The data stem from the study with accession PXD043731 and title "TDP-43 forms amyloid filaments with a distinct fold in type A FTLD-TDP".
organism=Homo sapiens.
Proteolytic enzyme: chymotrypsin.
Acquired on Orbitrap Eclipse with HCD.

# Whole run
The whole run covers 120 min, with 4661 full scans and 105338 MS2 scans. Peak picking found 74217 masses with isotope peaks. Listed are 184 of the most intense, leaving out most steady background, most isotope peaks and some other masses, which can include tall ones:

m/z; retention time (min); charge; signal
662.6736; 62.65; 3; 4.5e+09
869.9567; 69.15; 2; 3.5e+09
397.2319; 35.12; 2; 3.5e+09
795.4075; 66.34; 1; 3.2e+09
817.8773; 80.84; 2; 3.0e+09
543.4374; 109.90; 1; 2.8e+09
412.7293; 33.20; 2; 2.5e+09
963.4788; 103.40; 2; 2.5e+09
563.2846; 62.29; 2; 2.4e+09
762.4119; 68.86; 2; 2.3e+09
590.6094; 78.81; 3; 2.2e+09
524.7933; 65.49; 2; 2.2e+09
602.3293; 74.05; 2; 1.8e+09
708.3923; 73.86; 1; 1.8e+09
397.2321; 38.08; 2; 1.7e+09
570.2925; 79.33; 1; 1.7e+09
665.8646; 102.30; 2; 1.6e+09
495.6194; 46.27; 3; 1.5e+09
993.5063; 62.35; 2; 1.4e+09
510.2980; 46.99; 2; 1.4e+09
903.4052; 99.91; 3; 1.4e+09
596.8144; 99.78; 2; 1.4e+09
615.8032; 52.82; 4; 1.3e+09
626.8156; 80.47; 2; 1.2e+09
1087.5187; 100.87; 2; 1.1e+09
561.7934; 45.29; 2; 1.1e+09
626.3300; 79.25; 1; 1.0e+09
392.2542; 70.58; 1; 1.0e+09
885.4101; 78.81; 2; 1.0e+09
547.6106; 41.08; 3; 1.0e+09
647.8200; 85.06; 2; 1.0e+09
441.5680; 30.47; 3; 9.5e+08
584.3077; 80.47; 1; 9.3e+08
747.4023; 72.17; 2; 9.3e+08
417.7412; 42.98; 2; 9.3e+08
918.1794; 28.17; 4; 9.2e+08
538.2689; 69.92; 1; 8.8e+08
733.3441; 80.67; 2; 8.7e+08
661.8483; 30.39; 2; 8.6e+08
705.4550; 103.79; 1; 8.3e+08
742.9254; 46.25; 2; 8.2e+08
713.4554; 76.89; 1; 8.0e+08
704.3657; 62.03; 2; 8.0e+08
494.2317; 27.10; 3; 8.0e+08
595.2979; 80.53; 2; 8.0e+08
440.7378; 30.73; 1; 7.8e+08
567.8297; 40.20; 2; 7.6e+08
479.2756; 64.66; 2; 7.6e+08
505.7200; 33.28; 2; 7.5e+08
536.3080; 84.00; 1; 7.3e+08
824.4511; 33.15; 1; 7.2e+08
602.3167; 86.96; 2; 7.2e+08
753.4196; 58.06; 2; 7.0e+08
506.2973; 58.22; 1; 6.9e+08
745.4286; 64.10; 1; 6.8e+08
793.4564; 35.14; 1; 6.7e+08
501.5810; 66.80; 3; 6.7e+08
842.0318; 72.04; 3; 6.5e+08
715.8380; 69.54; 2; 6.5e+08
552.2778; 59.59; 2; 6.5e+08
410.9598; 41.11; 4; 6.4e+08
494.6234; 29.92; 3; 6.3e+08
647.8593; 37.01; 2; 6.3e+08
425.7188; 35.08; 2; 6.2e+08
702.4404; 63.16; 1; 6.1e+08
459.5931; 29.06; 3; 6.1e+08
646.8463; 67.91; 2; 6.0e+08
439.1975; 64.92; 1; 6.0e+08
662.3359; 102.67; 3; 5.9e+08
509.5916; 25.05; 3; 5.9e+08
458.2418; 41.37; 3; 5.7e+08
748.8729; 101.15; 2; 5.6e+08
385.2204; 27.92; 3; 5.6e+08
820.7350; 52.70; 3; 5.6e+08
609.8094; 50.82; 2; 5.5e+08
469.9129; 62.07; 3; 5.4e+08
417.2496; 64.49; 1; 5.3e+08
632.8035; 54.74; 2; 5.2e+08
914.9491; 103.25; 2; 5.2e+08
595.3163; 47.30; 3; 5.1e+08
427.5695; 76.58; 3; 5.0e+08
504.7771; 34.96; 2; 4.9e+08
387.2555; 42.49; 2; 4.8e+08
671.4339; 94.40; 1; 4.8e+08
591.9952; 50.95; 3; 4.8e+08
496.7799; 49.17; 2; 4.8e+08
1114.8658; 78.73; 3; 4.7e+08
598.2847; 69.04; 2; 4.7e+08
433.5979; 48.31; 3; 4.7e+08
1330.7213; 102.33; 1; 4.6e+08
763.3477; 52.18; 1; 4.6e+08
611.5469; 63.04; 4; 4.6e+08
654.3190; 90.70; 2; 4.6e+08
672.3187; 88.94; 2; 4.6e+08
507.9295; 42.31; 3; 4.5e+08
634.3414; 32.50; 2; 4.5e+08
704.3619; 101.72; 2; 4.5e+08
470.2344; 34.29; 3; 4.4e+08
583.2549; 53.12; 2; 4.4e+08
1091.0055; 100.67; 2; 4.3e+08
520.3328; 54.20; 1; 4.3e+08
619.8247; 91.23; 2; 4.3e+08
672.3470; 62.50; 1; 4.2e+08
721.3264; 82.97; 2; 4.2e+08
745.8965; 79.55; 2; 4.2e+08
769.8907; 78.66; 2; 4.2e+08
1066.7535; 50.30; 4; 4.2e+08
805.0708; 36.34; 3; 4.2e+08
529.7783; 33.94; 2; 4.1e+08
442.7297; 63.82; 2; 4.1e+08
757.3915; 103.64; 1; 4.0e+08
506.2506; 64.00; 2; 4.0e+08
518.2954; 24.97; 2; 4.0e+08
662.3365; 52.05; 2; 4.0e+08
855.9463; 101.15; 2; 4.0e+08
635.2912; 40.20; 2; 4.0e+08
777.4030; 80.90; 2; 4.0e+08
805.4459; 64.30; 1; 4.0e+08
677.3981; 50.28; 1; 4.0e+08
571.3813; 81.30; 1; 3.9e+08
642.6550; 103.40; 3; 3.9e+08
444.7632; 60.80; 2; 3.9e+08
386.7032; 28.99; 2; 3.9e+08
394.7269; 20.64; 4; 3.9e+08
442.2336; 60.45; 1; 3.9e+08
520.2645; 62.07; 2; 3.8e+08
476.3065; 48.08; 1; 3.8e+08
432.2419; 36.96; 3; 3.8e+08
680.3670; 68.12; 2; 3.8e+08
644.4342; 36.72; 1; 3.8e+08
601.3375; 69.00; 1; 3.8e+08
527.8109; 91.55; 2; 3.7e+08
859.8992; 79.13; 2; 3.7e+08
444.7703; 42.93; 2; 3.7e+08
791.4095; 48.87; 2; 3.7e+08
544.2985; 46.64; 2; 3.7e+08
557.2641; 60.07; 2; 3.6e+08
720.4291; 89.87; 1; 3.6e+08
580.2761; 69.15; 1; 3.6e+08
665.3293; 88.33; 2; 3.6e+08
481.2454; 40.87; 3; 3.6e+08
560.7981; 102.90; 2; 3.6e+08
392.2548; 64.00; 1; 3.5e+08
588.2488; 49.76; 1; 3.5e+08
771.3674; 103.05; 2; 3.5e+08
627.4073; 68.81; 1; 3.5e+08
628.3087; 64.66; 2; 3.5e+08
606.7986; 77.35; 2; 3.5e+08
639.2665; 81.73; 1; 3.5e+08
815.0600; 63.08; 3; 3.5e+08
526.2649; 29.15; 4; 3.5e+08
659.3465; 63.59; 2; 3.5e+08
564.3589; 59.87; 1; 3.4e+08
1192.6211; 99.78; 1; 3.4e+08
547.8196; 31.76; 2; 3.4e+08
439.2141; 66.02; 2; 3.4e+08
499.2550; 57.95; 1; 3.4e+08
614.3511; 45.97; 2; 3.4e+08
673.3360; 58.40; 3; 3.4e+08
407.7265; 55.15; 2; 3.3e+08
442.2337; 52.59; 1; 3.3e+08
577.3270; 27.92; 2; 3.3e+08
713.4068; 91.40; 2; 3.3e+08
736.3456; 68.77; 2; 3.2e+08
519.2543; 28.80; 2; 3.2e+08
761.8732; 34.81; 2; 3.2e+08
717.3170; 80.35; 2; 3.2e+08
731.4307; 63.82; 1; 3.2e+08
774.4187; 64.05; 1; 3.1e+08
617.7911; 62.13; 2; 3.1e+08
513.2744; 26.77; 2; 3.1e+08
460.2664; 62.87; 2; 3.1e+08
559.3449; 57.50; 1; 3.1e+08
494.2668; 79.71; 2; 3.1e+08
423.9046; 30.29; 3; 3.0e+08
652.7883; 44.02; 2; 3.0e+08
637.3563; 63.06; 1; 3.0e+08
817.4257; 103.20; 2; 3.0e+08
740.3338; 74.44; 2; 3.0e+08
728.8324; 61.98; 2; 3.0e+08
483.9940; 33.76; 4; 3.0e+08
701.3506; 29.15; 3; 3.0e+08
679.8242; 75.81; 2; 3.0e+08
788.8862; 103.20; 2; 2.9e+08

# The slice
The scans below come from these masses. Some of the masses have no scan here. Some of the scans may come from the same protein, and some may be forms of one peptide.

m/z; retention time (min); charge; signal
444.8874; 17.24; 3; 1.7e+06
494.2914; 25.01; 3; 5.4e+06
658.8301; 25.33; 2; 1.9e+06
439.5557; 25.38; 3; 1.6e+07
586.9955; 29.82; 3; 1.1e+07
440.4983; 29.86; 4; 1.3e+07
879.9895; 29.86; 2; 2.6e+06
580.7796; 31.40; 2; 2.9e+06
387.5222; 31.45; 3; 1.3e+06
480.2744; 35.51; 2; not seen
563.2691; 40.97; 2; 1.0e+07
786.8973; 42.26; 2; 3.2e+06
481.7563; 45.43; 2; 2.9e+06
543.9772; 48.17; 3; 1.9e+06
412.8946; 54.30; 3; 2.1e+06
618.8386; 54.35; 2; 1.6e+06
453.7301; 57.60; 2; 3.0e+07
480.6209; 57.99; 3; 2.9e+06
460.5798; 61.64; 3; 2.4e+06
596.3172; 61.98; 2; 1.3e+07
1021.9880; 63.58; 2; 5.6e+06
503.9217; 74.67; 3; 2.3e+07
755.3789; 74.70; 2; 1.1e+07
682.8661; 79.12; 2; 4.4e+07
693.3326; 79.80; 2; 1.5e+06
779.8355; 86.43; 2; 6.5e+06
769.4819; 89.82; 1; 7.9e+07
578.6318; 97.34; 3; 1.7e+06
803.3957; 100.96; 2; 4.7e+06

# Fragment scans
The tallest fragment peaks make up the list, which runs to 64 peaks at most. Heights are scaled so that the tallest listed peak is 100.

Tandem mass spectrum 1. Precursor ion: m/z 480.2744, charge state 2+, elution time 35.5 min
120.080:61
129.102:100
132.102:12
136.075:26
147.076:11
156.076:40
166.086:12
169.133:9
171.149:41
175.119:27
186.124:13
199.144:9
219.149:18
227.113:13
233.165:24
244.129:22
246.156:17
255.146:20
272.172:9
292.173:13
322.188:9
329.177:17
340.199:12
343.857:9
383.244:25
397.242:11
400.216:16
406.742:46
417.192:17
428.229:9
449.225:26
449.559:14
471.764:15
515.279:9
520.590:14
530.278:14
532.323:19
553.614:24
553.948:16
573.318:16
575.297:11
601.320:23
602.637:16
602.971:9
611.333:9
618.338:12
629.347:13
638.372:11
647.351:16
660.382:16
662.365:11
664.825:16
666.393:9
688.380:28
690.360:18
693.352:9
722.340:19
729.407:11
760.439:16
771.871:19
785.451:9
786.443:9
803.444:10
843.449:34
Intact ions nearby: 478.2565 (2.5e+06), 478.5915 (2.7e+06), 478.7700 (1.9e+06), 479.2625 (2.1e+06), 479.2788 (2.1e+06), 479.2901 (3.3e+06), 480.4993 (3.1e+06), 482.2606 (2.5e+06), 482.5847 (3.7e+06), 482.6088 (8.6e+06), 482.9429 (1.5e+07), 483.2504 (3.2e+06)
Interpretation: VGRDFLPR
Confidence in the match: 99%
Close rivals: none
Interpreted peaks:
m/z 175.119: y1
m/z 272.172: y2
m/z 532.323: y4
m/z 647.351: y5
m/z 803.444: y6
m/z 428.229: b4
m/z 575.297: b5
m/z 688.380: b6
m/z 255.146: y2-17
m/z 629.347: y5-18
m/z 785.451: y6-18
m/z 843.449: y7-17
m/z 129.102: a2
m/z 660.382: a6
m/z 471.764: parent-17^2
m/z 120.080: F immonium

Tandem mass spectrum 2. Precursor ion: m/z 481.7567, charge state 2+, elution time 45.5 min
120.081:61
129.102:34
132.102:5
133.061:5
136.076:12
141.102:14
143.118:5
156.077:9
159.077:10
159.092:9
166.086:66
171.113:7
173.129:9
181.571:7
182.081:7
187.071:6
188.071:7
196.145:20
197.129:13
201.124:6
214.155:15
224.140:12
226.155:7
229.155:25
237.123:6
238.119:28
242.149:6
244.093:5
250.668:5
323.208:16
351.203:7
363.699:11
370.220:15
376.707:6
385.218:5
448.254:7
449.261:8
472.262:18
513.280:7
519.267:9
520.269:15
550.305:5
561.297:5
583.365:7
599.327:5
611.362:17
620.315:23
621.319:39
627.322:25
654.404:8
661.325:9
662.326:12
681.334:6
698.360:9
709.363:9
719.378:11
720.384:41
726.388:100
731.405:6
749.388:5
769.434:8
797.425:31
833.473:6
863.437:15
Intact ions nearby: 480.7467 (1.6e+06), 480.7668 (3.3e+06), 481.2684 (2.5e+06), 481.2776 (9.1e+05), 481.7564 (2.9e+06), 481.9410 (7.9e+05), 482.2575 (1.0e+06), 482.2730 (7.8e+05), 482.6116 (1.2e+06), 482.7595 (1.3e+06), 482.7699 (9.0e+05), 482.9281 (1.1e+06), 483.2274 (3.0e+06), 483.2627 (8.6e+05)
Interpretation: VNRLQDAF
Confidence in the match: 99%
Close rivals: none
Interpreted peaks:
m/z 166.086: y1
m/z 237.123: y2
m/z 749.388: y6
m/z 863.437: y7
m/z 370.220: b3
m/z 611.362: b5
m/z 726.388: b6
m/z 363.699: b6^2
m/z 797.425: b7
m/z 709.363: b6-17
m/z 583.365: a5
m/z 513.280: internal-RLQD
m/z 120.081: F immonium
Probably co-isolated: DARQKIGLSDARL, charge 3, m/z 481.61; its peaks: y1 132.102, b2 187.071, y5 561.297, b5 599.327, y7 731.405, b7 769.434

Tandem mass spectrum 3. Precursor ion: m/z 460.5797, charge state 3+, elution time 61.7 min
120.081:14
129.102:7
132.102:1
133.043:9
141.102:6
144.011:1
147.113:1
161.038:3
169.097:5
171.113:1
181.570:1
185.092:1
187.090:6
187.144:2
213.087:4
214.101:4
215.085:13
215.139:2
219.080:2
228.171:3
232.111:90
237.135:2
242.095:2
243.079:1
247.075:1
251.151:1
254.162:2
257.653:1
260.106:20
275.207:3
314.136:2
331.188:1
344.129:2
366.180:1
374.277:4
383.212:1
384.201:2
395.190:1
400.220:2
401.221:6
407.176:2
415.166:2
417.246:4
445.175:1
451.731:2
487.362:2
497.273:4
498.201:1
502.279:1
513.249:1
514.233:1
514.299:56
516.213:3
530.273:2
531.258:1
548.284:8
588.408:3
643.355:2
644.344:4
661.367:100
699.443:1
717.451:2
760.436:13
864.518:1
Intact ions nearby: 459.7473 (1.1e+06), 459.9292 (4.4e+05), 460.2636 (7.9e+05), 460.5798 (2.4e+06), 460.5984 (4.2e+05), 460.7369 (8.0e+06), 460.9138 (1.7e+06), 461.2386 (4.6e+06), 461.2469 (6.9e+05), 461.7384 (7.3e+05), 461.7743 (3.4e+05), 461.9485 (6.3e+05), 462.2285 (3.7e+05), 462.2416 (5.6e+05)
Interpretation: TPDMAFETIVKK
Confidence in the match: 90%
Close rivals: none
Interpreted peaks:
m/z 147.113: y1
m/z 275.207: y2
m/z 374.277: y3
m/z 487.362: y4
m/z 588.408: y5
m/z 717.451: y6
m/z 864.518: y7
m/z 314.136: b3
m/z 445.175: b4
m/z 516.213: b5
m/z 129.102: y1-18
m/z 699.443: y6-18
m/z 498.201: b5-18
m/z 171.113: a2
m/z 120.081: F immonium

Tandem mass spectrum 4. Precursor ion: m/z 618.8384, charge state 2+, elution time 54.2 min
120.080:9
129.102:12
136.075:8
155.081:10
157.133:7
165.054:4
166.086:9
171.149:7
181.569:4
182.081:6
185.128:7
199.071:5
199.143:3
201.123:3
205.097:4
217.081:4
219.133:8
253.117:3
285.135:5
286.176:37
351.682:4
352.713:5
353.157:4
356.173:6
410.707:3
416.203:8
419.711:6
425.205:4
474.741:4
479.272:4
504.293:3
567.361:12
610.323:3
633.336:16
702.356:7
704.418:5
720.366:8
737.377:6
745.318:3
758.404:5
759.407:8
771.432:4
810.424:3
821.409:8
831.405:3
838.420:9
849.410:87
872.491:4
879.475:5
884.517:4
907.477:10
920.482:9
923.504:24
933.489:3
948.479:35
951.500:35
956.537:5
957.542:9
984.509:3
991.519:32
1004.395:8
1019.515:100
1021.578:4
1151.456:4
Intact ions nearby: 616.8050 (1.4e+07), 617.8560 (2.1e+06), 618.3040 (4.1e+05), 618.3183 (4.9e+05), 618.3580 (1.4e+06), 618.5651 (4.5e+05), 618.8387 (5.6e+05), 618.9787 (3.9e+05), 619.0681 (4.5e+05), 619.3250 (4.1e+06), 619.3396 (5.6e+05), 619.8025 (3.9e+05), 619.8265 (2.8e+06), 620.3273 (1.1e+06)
Interpretation: TNHIRDTLPGL
Confidence in the match: 99%
Close rivals: none
Interpreted peaks:
m/z 286.176: y3
m/z 771.432: y7
m/z 884.517: y8
m/z 1021.578: y9
m/z 353.157: b3
m/z 838.420: b7
m/z 419.711: b7^2
m/z 951.500: b8
m/z 199.071: b2-17
m/z 410.707: b7-18^2
m/z 933.489: b8-18
m/z 810.424: a7
m/z 923.504: a8
m/z 610.323: parent-17^2

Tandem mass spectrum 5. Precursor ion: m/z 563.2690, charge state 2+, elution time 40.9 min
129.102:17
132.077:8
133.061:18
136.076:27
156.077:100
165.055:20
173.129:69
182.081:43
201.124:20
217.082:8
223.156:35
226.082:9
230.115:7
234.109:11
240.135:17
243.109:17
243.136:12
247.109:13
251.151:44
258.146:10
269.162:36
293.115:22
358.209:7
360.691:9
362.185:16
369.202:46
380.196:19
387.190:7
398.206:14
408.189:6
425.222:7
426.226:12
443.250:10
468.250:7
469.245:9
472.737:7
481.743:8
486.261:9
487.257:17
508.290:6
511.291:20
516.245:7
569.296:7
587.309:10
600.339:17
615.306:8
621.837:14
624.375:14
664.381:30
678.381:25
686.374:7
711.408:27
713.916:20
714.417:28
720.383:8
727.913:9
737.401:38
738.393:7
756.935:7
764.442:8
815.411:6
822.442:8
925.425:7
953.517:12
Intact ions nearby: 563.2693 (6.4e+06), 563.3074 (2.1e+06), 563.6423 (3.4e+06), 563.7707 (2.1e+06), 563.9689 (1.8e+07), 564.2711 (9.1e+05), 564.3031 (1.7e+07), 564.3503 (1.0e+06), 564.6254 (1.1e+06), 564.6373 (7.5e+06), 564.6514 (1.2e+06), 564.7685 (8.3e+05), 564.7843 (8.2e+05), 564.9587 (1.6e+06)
Interpretation: SIEKEVEEY
Confidence in the match: 80%
Close rivals: SLEKEVEEY, probability 15%
Interpreted peaks, assuming the first:
m/z 182.081: y1
m/z 925.425: y7
m/z 201.124: b2
m/z 587.309: b5
m/z 686.374: b6
m/z 815.411: b7
m/z 472.737: b8^2
m/z 293.115: y2-18
m/z 569.296: b5-18
m/z 173.129: a2
m/z 387.190: internal-EKE
m/z 136.076: Y immonium

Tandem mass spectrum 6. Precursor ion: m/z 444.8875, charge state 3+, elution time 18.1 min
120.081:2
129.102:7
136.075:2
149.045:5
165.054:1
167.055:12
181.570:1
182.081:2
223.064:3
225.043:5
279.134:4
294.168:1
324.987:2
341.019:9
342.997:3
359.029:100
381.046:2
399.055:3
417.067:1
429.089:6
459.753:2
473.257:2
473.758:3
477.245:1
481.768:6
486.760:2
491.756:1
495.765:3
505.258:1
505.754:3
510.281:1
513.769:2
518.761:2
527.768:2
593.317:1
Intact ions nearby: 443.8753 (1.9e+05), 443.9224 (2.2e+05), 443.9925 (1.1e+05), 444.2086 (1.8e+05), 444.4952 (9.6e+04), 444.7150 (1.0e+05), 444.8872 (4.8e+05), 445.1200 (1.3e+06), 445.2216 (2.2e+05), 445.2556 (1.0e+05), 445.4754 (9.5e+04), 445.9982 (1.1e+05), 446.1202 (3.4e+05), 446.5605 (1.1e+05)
Interpretation: RHLADRM[Oxidation]GTPY
Confidence in the match: 90%
Close rivals: none
Interpreted peaks:
m/z 182.081: y1
m/z 279.134: y2
m/z 294.168: b2
m/z 593.317: b5
m/z 477.245: b8^2
m/z 527.768: b9^2
m/z 518.761: b9-18^2
m/z 136.075: Y immonium

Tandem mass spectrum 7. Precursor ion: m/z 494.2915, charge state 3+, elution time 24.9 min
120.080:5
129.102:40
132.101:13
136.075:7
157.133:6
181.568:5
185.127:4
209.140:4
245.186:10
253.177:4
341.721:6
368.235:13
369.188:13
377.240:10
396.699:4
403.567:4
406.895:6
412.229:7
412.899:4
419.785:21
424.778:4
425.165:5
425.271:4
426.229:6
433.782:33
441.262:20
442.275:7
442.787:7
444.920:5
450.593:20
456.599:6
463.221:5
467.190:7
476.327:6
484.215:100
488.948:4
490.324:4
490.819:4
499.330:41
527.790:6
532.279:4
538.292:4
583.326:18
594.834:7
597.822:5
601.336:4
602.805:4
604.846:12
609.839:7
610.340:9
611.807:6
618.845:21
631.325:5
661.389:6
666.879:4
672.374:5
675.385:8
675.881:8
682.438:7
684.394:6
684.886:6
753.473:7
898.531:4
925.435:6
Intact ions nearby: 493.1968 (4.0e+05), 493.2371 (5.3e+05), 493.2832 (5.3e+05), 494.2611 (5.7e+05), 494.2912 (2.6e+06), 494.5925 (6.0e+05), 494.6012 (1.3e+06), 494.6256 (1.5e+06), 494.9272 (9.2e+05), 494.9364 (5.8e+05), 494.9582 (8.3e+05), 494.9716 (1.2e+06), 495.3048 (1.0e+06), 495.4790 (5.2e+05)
Interpretation: RPDDPARKTKALL
Confidence in the match: 90%
Close rivals: none
Interpreted peaks:
m/z 132.101: y1
m/z 245.186: y2
m/z 499.330: y9^2
m/z 369.188: b3
m/z 484.215: b4
m/z 583.326: b10^2
m/z 618.845: b11^2
m/z 675.385: b12^2
m/z 490.324: y9-18^2
m/z 490.819: y9-17^2
m/z 467.190: b4-17
m/z 609.839: b11-18^2
m/z 666.879: b12-17^2
m/z 425.165: internal-PDDP
m/z 682.438: internal-PARKTK
m/z 610.340: b11-18^2+i
m/z 675.881: b12^2+i

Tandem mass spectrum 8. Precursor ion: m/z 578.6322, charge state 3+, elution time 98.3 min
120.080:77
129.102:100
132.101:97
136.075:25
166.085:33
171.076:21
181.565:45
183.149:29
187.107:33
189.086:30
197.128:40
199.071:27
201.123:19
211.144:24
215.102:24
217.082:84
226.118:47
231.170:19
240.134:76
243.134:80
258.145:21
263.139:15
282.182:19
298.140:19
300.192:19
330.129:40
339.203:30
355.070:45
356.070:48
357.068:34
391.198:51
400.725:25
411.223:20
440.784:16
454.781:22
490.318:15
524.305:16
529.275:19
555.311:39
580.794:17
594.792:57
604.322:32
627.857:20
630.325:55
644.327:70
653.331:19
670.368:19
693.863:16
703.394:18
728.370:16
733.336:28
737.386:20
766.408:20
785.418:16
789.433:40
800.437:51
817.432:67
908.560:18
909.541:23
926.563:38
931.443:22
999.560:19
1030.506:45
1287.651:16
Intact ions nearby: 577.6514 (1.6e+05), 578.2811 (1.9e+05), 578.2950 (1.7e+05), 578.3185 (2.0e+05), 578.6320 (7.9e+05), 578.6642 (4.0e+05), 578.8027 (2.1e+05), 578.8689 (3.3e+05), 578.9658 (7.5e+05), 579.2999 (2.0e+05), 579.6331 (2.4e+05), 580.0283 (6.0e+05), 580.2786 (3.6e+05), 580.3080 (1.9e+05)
Interpretation: KEPSIKC[Carbamidomethyl]VDMVVSEL
Confidence in the match: 99%
Close rivals: none
Interpreted peaks:
m/z 132.101: y1
m/z 258.145: b2
m/z 555.311: b5
m/z 529.275: b9^2
m/z 594.792: b10^2
m/z 1287.651: b11
m/z 644.327: b11^2
m/z 693.863: b12^2
m/z 737.386: b13^2
m/z 243.134: y2-18
m/z 240.134: b2-18
m/z 728.370: b13-18^2

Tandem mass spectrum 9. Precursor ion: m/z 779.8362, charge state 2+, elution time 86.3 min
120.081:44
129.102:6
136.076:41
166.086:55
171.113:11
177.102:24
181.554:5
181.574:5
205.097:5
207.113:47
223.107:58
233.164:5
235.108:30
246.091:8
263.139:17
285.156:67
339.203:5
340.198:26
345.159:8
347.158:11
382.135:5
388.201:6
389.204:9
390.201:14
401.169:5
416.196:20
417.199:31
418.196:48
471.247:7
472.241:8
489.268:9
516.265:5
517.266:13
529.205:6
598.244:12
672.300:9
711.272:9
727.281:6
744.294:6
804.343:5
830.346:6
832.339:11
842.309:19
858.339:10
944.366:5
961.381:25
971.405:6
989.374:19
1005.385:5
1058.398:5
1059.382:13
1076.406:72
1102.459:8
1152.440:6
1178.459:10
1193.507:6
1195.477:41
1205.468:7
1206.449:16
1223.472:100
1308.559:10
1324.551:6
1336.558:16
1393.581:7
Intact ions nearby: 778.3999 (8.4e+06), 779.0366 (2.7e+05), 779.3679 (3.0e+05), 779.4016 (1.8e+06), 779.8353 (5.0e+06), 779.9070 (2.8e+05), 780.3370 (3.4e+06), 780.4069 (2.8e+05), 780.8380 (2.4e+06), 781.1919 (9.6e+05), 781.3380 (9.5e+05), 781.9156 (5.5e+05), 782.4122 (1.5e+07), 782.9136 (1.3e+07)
Interpretation: AYMNTNHEDFIGF
Confidence in the match: 99%
Close rivals: none
Interpreted peaks:
m/z 166.086: y1
m/z 223.107: y2
m/z 1324.551: y11
m/z 235.108: b2
m/z 832.339: b7
m/z 961.381: b8
m/z 1076.406: b9
m/z 1223.472: b10
m/z 1336.558: b11
m/z 1393.581: b12
m/z 205.097: y2-18
m/z 1058.398: b9-18
m/z 1059.382: b9-17
m/z 1205.468: b10-18
m/z 1206.449: b10-17
m/z 207.113: a2
m/z 804.343: a7
m/z 1195.477: a10
m/z 1308.559: a11
m/z 171.113: internal-IG
m/z 246.091: internal-MN
m/z 382.135: internal-HED
m/z 529.205: internal-HEDF
m/z 120.081: F immonium
m/z 136.076: Y immonium

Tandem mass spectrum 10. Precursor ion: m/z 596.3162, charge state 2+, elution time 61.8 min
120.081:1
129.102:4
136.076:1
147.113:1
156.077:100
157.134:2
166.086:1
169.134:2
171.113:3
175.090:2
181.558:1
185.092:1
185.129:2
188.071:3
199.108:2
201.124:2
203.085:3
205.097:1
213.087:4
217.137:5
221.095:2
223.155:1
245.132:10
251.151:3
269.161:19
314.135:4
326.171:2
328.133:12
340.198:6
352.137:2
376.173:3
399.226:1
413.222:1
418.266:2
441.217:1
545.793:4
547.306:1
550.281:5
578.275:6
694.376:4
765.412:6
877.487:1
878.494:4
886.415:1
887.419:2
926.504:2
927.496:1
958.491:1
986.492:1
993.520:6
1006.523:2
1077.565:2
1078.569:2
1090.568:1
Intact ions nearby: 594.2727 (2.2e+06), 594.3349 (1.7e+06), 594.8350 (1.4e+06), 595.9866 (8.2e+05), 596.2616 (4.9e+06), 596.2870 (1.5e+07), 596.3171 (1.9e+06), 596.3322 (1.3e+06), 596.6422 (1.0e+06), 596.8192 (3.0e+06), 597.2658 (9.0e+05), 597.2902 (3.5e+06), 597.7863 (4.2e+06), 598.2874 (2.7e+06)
Interpretation: TPDLAFEATVK
Confidence in the match: 90%
Close rivals: none
Interpreted peaks:
m/z 147.113: y1
m/z 418.266: y4
m/z 547.306: y5
m/z 694.376: y6
m/z 765.412: y7
m/z 878.494: y8
m/z 993.520: y9
m/z 1090.568: y10
m/z 545.793: y10^2
m/z 199.108: b2
m/z 314.135: b3
m/z 129.102: y1-18
m/z 171.113: a2
m/z 120.081: F immonium

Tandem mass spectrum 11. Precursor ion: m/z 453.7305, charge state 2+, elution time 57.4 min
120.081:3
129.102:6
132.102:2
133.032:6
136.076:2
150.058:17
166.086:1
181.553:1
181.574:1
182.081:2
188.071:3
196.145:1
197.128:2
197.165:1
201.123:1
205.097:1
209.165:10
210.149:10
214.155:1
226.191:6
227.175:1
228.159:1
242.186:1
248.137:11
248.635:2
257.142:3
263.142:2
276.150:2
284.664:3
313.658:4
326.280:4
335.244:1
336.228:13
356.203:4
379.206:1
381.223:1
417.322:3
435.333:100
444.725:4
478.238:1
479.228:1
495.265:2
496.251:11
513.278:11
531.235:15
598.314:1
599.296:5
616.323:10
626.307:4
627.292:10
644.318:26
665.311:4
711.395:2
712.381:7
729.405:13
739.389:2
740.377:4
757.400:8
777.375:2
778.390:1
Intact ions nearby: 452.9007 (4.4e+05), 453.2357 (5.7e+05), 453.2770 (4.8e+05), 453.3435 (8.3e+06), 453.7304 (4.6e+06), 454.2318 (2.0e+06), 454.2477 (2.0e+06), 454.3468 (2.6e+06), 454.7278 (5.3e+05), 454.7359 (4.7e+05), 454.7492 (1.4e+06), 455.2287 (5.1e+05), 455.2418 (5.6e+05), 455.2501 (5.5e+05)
Interpretation: QIRDMLM
Confidence in the match: 99%
Close rivals: none
Interpreted peaks:
m/z 150.058: y1
m/z 263.142: y2
m/z 665.311: y5
m/z 778.390: y6
m/z 513.278: b4
m/z 257.142: b4^2
m/z 644.318: b5
m/z 757.400: b6
m/z 379.206: b6^2
m/z 381.223: b3-17
m/z 495.265: b4-18
m/z 496.251: b4-17
m/z 248.137: b4-18^2
m/z 626.307: b5-18
m/z 627.292: b5-17
m/z 313.658: b5-18^2
m/z 739.389: b6-18
m/z 740.377: b6-17
m/z 214.155: a2
m/z 616.323: a5
m/z 729.405: a6
m/z 444.725: parent-18^2

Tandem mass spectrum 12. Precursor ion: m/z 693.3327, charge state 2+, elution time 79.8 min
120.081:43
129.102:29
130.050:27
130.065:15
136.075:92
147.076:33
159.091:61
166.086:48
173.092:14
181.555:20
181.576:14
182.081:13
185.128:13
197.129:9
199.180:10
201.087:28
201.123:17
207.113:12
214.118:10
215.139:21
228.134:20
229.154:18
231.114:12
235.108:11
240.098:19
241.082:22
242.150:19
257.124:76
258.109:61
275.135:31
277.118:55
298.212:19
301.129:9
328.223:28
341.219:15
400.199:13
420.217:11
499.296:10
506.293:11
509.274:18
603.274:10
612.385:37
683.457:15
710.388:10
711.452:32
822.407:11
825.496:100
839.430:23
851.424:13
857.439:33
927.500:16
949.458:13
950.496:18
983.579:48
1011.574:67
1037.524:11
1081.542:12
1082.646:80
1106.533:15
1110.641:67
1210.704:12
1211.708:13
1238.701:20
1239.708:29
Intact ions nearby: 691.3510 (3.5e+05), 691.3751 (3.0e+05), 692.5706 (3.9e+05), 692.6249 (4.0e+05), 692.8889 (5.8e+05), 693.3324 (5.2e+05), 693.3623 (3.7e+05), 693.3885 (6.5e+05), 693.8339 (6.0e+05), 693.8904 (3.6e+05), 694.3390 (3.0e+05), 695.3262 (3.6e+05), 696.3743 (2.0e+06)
Interpretation: QLVNATTEYAEF
Confidence in the match: 90%
Close rivals: none
Interpreted peaks:
m/z 166.086: y1
m/z 242.150: b2
m/z 341.219: b3
m/z 857.439: b8
m/z 277.118: y2-18
m/z 509.274: b5-17
m/z 710.388: b7-18
m/z 839.430: b8-18
m/z 120.081: F immonium
m/z 136.075: Y immonium

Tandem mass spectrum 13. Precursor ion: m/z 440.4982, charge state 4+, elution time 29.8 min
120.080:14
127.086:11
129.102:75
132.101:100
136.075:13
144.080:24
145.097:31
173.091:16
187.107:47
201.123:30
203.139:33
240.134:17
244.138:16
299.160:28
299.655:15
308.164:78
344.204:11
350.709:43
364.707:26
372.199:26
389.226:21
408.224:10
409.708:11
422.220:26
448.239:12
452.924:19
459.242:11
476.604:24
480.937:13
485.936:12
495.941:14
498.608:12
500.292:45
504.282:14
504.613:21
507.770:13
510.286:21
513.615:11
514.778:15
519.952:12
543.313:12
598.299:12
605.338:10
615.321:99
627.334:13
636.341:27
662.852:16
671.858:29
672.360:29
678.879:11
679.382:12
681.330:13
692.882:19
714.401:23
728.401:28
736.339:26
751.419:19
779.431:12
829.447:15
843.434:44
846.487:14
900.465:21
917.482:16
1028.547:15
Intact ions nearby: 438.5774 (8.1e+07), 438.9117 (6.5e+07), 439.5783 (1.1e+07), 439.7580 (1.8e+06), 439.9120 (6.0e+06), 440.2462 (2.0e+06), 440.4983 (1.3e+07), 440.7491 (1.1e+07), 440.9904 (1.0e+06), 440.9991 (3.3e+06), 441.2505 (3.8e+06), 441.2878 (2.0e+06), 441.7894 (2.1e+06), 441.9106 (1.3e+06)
Interpretation: RSQKDIDGKKDITAAL
Confidence in the match: 99%
Close rivals: none
Interpreted peaks:
m/z 132.101: y1
m/z 203.139: y2
m/z 244.138: b2
m/z 372.199: b3
m/z 500.292: b4
m/z 615.321: b5
m/z 308.164: b5^2
m/z 728.401: b6
m/z 364.707: b6^2
m/z 843.434: b7
m/z 422.220: b7^2
m/z 900.465: b8
m/z 1028.547: b9
m/z 514.778: b9^2
m/z 636.341: b11^2
m/z 692.882: b12^2
m/z 495.941: b13^3
m/z 714.401: y7-17
m/z 507.770: y10-17^2
m/z 598.299: b5-17
m/z 299.160: b5-18^2
m/z 299.655: b5-17^2
m/z 627.334: b11-18^2
m/z 344.204: a3
m/z 145.097: internal-TA-28
m/z 173.091: internal-TA

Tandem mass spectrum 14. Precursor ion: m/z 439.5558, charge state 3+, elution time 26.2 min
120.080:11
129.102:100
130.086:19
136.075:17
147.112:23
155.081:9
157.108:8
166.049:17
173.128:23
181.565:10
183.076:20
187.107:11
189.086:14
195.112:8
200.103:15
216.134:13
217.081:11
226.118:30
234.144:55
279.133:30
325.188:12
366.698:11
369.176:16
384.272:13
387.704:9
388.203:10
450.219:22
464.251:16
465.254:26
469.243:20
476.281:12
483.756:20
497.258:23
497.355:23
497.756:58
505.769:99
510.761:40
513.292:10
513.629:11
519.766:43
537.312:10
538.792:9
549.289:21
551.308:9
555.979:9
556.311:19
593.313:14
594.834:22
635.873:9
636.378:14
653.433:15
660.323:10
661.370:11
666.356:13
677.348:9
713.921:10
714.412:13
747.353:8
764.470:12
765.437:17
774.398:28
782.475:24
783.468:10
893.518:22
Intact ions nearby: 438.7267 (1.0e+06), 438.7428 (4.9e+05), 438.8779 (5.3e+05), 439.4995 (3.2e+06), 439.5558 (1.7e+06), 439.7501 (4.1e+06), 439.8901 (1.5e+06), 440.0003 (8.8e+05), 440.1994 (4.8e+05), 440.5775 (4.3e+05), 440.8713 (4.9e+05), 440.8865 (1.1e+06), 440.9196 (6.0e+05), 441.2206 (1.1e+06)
Against scan 6, this peptide measures about 16.00 Da lighter. Shared peaks include scan 6's b5 and y2. Moved by the same mass, divided by the ion's charge: scan 6's b8^2 to 469.243, b9^2 to 519.766.
Interpretation: RHLADRMGTPY
Confidence in the match: 90%
Close rivals: none
Interpreted peaks:
m/z 279.133: y2
m/z 593.313: b5
m/z 469.243: b8^2
m/z 519.766: b9^2
m/z 366.698: b6-17^2
m/z 510.761: b9-18^2
m/z 136.075: Y immonium

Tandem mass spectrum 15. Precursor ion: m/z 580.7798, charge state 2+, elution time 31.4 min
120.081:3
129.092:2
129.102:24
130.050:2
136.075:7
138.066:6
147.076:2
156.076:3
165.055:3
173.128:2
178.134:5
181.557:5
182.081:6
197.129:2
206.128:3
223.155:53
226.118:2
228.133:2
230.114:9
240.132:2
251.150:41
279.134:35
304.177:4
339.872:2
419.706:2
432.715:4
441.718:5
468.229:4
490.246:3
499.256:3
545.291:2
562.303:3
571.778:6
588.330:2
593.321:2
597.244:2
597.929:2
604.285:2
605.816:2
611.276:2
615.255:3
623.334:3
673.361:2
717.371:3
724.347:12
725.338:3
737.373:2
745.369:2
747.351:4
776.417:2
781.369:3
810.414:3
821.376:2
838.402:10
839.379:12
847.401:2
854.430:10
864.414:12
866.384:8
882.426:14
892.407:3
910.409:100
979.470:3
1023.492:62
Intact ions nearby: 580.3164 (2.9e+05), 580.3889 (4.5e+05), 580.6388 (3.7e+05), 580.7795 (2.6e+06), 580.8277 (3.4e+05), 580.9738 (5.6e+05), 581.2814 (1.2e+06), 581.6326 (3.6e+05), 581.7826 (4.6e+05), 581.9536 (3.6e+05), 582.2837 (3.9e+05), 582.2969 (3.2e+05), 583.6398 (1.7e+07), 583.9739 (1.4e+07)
Compared with scan 6, this peptide measures about 172.10 Da lighter. Shared peaks include that scan's y1 and y2. Moved by the same mass, divided by the ion's charge: scan 6's b9^2 to 441.718 (b8^2 here).
Interpretation: HLADRMGTPY
Confidence in the match: 99%
Close rivals: none
Interpreted peaks:
m/z 182.081: y1
m/z 279.134: y2
m/z 839.379: y7
m/z 910.409: y8
m/z 1023.492: y9
m/z 251.150: b2
m/z 593.321: b5
m/z 724.347: b6
m/z 781.369: b7
m/z 882.426: b8
m/z 441.718: b8^2
m/z 979.470: b9
m/z 490.246: b9^2
m/z 821.376: y7-18
m/z 892.407: y8-18
m/z 304.177: b3-18
m/z 864.414: b8-18
m/z 432.715: b8-18^2
m/z 223.155: a2
m/z 854.430: a8
m/z 571.778: parent-18^2
m/z 136.075: Y immonium

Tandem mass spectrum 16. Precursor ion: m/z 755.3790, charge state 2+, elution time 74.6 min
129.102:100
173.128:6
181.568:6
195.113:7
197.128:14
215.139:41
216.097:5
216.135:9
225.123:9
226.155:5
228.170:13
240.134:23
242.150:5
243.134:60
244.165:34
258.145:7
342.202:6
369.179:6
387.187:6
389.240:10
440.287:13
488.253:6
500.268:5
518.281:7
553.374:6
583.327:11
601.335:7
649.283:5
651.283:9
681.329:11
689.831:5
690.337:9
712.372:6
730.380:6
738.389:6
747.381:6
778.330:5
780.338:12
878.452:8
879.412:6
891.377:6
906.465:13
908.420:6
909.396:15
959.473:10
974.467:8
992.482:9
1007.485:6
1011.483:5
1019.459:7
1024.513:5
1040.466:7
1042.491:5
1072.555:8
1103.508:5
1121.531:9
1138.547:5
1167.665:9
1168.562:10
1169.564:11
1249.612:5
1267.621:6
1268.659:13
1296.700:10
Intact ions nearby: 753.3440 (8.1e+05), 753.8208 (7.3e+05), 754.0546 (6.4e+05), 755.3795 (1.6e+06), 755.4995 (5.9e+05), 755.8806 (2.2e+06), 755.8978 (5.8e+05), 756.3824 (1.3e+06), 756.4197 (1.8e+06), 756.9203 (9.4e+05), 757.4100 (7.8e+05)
Interpretation: ELVKMEFDEKEL
Confidence in the match: 99%
Close rivals: none
Interpreted peaks:
m/z 389.240: y3
m/z 518.281: y4
m/z 1040.466: y8
m/z 1168.562: y9
m/z 1267.621: y10
m/z 243.134: b2
m/z 342.202: b3
m/z 601.335: b5
m/z 730.380: b6
m/z 992.482: b8
m/z 1249.612: b10
m/z 689.831: b11^2
m/z 500.268: y4-18
m/z 225.123: b2-18
m/z 583.327: b5-18
m/z 712.372: b6-18
m/z 974.467: b8-18
m/z 1103.508: b9-18
m/z 215.139: a2
m/z 369.179: internal-EKE-18
m/z 387.187: internal-EKE
m/z 488.253: internal-VKME
m/z 1169.564: y9+i

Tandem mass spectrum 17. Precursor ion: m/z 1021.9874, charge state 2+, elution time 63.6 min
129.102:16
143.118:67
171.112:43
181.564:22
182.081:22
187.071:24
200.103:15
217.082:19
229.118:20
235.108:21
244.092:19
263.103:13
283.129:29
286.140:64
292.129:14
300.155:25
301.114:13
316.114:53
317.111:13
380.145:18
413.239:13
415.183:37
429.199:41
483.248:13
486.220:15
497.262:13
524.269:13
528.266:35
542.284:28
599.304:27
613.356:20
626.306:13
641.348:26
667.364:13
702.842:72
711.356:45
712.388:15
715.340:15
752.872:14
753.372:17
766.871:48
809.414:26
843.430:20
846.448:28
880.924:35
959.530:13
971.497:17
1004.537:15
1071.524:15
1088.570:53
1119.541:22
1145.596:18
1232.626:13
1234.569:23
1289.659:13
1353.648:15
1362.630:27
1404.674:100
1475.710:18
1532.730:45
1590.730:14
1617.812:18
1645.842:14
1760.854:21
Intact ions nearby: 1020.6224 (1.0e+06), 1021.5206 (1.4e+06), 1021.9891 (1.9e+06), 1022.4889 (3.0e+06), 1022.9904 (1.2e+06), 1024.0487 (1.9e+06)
Interpretation: AVDFEKRIEGSGDQIDTY
Confidence in the match: 98%
Close rivals: none
Interpreted peaks:
m/z 182.081: y1
m/z 283.129: y2
m/z 171.112: b2
m/z 286.140: b3
m/z 846.448: b7
m/z 959.530: b8
m/z 1088.570: b9
m/z 1145.596: b10
m/z 1232.626: b11
m/z 1289.659: b12
m/z 1404.674: b13
m/z 702.842: b13^2
m/z 1532.730: b14
m/z 766.871: b14^2
m/z 1760.854: b16
m/z 880.924: b16^2
m/z 380.145: y3-18
m/z 143.118: a2
m/z 187.071: internal-EG
m/z 217.082: internal-DT
m/z 229.118: internal-ID
m/z 235.108: internal-DF-28
m/z 244.092: internal-DQ
m/z 263.103: internal-DF
m/z 300.155: internal-IEG
m/z 301.114: internal-GDQ
m/z 317.111: internal-GSGD

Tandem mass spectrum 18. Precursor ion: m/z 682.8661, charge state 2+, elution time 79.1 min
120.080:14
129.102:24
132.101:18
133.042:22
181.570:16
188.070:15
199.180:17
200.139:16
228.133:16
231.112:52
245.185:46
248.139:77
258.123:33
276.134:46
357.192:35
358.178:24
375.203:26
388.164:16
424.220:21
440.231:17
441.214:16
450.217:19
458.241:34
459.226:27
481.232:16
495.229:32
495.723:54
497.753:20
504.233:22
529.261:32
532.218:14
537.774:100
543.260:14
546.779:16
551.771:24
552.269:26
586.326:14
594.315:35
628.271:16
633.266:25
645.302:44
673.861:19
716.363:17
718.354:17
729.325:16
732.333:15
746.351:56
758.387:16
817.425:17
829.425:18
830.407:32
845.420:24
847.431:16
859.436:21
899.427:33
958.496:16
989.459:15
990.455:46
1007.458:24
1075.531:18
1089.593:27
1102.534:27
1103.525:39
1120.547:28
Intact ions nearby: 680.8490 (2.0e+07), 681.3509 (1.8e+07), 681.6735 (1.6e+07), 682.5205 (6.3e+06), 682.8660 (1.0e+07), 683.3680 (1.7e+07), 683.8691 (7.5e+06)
Interpretation: QFVTKENC[Carbamidomethyl]LIL
Confidence in the match: 99%
Close rivals: none
Interpreted peaks:
m/z 132.101: y1
m/z 245.185: y2
m/z 1089.593: y9
m/z 276.134: b2
m/z 375.203: b3
m/z 847.431: b7
m/z 424.220: b7^2
m/z 1007.458: b8
m/z 504.233: b8^2
m/z 1120.547: b9
m/z 258.123: b2-18
m/z 357.192: b3-18
m/z 358.178: b3-17
m/z 458.241: b4-18
m/z 459.226: b4-17
m/z 586.326: b5-18
m/z 716.363: b6-17
m/z 829.425: b7-18
m/z 830.407: b7-17
m/z 989.459: b8-18
m/z 495.229: b8-18^2
m/z 495.723: b8-17^2
m/z 1102.534: b9-18
m/z 1103.525: b9-17
m/z 551.771: b9-18^2
m/z 552.269: b9-17^2
m/z 248.139: a2
m/z 673.861: parent-18^2
m/z 388.164: internal-NC[Carbamidomethyl]L
m/z 532.218: internal-KENC[Carbamidomethyl]
m/z 120.080: F immonium
m/z 133.042: C(cam) immonium

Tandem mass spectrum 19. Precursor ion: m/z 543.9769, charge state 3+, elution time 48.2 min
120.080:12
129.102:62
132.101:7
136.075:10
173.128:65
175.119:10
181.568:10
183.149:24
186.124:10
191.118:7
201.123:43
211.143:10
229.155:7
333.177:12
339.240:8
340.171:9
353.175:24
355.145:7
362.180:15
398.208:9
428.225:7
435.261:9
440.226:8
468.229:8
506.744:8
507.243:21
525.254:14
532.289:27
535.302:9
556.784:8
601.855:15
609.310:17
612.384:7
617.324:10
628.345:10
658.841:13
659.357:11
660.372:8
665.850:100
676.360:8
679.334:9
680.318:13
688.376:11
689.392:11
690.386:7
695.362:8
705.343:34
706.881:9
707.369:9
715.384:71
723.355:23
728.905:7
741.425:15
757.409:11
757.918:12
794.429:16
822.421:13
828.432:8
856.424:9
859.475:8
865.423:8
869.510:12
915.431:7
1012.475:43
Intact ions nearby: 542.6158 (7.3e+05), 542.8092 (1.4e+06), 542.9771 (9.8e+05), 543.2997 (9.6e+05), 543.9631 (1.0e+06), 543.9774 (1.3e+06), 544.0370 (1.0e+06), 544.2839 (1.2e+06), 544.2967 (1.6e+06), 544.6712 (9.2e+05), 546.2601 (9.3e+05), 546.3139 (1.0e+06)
Compared with scan 1, this peptide measures about 670.37 Da heavier. Shared peaks include that scan's b4, b6 and y1.
Interpretation: VGRDFLPRGSGIVTR
Confidence in the match: 90%
Close rivals: none
Interpreted peaks:
m/z 175.119: y1
m/z 689.392: y7
m/z 601.855: y11^2
m/z 659.357: y12^2
m/z 428.225: b4
m/z 688.376: b6
m/z 628.345: b12^2
m/z 728.905: y13-17^2
m/z 757.409: y14-17^2
m/z 129.102: a2
m/z 120.080: F immonium
m/z 757.918: y14-17^2+i

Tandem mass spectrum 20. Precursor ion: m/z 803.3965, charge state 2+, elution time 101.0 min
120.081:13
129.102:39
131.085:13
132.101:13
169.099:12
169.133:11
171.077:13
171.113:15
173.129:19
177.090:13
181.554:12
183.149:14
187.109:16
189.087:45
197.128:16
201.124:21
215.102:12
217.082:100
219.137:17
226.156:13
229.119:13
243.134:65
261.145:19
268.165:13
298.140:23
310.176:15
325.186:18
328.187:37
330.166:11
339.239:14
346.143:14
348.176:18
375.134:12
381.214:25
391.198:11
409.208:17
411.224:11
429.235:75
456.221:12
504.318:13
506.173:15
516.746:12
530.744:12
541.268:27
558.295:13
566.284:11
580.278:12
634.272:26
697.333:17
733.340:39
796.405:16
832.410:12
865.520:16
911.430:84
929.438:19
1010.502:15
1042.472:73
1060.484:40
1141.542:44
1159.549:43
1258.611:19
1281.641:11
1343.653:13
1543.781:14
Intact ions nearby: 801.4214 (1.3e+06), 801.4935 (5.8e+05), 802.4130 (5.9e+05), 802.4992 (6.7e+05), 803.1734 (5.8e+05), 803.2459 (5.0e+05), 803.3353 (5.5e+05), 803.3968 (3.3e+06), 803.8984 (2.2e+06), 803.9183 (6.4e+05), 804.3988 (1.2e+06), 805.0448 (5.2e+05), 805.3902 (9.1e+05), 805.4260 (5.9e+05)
Relative to scan 8, this peptide measures about 128.10 Da lighter. The peaks in common include that scan's y1. Shifted by that mass, divided by the ion's charge: that scan's b10^2 to 530.744 (b9^2 here), b11 to 1159.549 (b10 here), b11^2 to 580.278 (b10^2 here).
Interpretation: EPSIKC[Carbamidomethyl]VDMVVSEL
Confidence in the match: 90%
Close rivals: none
Interpreted peaks:
m/z 132.101: y1
m/z 261.145: y2
m/z 348.176: y3
m/z 929.438: b8
m/z 1060.484: b9
m/z 530.744: b9^2
m/z 1159.549: b10
m/z 580.278: b10^2
m/z 1258.611: b11
m/z 243.134: y2-18
m/z 330.166: y3-18
m/z 429.235: y4-18
m/z 409.208: b4-18
m/z 697.333: b6-18
m/z 796.405: b7-18
m/z 911.430: b8-18
m/z 456.221: b8-18^2
m/z 1042.472: b9-18
m/z 1141.542: b10-18
m/z 169.099: internal-VS-18
m/z 173.129: internal-SI-28
m/z 187.109: internal-VS
m/z 189.087: internal-SE-28
m/z 201.124: internal-SI
m/z 215.102: internal-VD
m/z 217.082: internal-SE
m/z 346.143: internal-VDM
m/z 375.134: internal-C[Carbamidomethyl]VD
m/z 506.173: internal-C[Carbamidomethyl]VDM

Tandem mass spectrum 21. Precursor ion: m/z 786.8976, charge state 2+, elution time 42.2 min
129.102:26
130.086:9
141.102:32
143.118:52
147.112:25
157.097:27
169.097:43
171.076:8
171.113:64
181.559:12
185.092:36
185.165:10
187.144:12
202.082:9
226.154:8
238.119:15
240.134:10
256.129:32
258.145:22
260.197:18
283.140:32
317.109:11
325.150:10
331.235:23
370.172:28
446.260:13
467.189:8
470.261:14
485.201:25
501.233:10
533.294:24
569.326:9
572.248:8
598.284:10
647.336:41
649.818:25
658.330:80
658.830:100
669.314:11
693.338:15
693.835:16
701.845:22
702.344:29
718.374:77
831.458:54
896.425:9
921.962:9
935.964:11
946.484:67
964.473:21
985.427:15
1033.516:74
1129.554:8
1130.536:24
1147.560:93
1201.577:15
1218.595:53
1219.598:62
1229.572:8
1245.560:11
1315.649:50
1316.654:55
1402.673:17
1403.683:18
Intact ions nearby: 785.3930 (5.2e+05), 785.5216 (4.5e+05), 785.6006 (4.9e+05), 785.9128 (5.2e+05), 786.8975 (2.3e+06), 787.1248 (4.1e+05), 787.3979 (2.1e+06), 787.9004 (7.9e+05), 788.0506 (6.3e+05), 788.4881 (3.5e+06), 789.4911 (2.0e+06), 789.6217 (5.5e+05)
Interpretation: AVSPANSDLANSDALK
Confidence in the match: 99%
Close rivals: none
Interpreted peaks:
m/z 147.112: y1
m/z 260.197: y2
m/z 331.235: y3
m/z 446.260: y4
m/z 533.294: y5
m/z 647.336: y6
m/z 718.374: y7
m/z 831.458: y8
m/z 946.484: y9
m/z 1033.516: y10
m/z 1147.560: y11
m/z 1218.595: y12
m/z 1315.649: y13
m/z 658.330: y13^2
m/z 1402.673: y14
m/z 701.845: y14^2
m/z 171.113: b2
m/z 258.145: b3
m/z 129.102: y1-18
m/z 130.086: y1-17
m/z 1129.554: y11-18
m/z 1130.536: y11-17
m/z 1201.577: y12-17
m/z 649.818: y13-17^2
m/z 693.338: y14-17^2
m/z 240.134: b3-18
m/z 143.118: a2
m/z 141.102: internal-PA-28
m/z 157.097: internal-SP-28
m/z 169.097: internal-PA
m/z 185.092: internal-SP
m/z 202.082: internal-NS
m/z 238.119: internal-SPA-18
m/z 256.129: internal-SPA
m/z 283.140: internal-PAN
m/z 317.109: internal-NSD
m/z 370.172: internal-SPAN
m/z 485.201: internal-PANSD
m/z 598.284: internal-PANSDL
m/z 658.830: y13^2+i
m/z 693.835: y14-17^2+i
m/z 702.344: y14^2+i
m/z 1219.598: y12+i
m/z 1316.654: y13+i
m/z 1403.683: y14+i

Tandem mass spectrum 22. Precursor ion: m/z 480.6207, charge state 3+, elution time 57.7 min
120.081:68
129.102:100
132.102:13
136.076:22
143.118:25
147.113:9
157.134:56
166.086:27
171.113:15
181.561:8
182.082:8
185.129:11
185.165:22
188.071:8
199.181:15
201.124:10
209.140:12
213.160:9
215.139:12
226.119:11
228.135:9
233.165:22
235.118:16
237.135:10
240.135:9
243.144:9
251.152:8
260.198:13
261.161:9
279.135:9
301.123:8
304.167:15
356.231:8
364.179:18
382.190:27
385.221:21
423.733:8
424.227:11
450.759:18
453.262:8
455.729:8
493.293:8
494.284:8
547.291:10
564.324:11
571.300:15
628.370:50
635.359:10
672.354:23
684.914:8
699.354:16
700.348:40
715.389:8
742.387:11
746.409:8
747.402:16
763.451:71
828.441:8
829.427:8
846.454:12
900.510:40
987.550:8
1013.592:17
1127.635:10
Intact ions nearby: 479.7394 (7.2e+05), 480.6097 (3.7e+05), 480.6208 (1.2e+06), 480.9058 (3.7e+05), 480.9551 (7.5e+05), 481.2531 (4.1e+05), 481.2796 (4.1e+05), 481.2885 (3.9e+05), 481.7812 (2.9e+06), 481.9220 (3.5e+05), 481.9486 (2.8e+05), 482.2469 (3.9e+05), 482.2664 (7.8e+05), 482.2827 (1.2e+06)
Interpretation: AIKNIHGIRTGLF
Confidence in the match: 99%
Close rivals: none
Interpreted peaks:
m/z 166.086: y1
m/z 763.451: y7
m/z 900.510: y8
m/z 450.759: y8^2
m/z 1013.592: y9
m/z 1127.635: y10
m/z 564.324: y10^2
m/z 628.370: y11^2
m/z 684.914: y12^2
m/z 185.129: b2
m/z 261.161: y2-18
m/z 157.134: a2
m/z 356.231: internal-IKN
m/z 493.293: internal-KNIH
m/z 120.081: F immonium

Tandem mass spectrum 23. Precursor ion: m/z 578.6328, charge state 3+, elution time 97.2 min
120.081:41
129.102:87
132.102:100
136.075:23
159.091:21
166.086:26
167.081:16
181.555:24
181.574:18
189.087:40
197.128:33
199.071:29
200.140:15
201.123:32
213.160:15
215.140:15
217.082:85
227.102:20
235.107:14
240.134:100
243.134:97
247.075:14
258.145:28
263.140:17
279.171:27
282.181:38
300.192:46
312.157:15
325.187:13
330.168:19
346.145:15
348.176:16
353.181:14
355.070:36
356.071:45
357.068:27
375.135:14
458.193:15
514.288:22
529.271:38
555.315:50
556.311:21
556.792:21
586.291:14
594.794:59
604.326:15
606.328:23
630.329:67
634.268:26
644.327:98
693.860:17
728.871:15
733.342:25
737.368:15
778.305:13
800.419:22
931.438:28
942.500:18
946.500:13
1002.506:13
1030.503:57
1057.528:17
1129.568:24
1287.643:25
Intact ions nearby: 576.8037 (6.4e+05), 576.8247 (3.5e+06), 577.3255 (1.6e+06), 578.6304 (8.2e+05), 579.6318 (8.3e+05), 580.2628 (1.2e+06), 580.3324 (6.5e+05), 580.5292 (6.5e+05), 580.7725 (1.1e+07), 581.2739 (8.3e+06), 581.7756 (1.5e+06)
The same precursor as scan 8. The peaks in common include scan 8's b5, b9^2, b10^2, b11, b11^2, b12^2, b13^2 and y1.
Interpretation: KEPSIKC[Carbamidomethyl]VDMVVSEL
Confidence in the match: 99%
Close rivals: none
Interpreted peaks:
m/z 132.102: y1
m/z 348.176: y3
m/z 258.145: b2
m/z 555.315: b5
m/z 942.500: b8
m/z 1057.528: b9
m/z 529.271: b9^2
m/z 594.794: b10^2
m/z 1287.643: b11
m/z 644.327: b11^2
m/z 693.860: b12^2
m/z 737.368: b13^2
m/z 243.134: y2-18
m/z 330.168: y3-18
m/z 240.134: b2-18
m/z 728.871: b13-17^2
m/z 346.145: internal-VDM
m/z 375.135: internal-C[Carbamidomethyl]VD

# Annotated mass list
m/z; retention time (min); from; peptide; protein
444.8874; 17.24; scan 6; RHLADRM[Oxidation]GTPY; DNM1
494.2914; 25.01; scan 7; RPDDPARKTKALL; DNM1
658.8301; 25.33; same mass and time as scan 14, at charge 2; RHLADRMGTPY; DNM1
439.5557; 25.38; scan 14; RHLADRMGTPY; DNM1
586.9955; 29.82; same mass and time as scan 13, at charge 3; RSQKDIDGKKDITAAL; DNM1
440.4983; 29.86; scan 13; RSQKDIDGKKDITAAL; DNM1
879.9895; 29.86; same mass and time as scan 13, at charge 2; RSQKDIDGKKDITAAL; DNM1
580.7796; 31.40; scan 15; HLADRMGTPY; DNM1
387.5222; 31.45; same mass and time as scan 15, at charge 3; HLADRMGTPY; DNM1
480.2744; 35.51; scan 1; VGRDFLPR; DNM1 (or a close relative)
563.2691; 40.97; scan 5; SIEKEVEEY (I or L uncertain); DNM1 (or a close relative)
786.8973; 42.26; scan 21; AVSPANSDLANSDALK; DNM1
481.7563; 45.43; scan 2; VNRLQDAF; DNM1 (or a close relative)
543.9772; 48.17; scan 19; VGRDFLPRGSGIVTR; DNM1 (or a close relative)
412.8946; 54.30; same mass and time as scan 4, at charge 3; TNHIRDTLPGL; DNM1
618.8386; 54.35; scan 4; TNHIRDTLPGL; DNM1
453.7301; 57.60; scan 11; QIRDMLM; DNM1
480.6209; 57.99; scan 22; AIKNIHGIRTGLF; DNM1 (or a close relative)
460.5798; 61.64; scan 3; TPDMAFETIVKK; DNM1
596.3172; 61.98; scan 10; TPDLAFEATVK; a variant or close relative of DNM1
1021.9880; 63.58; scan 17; AVDFEKRIEGSGDQIDTY; DNM1
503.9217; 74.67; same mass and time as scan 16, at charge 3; ELVKMEFDEKEL; DNM1
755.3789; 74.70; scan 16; ELVKMEFDEKEL; DNM1
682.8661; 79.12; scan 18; QFVTKENC[Carbamidomethyl]LIL; DNM1
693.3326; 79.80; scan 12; QLVNATTEYAEF; DNM1
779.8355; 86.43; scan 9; AYMNTNHEDFIGF; DNM1
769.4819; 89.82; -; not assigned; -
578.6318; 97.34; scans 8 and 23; KEPSIKC[Carbamidomethyl]VDMVVSEL; a variant or close relative of DNM1
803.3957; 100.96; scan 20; EPSIKC[Carbamidomethyl]VDMVVSEL; a variant or close relative of DNM1

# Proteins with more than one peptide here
- Scans 1, 2, 3, 4, 5, 6, 7, 8, 9, 10, 11, 12, 13, 14, 15, 16, 17, 18, 19, 20, 21, 22 and 23: 21 peptides of Dynamin-1 (DNM1, Q05193) or of its close relatives.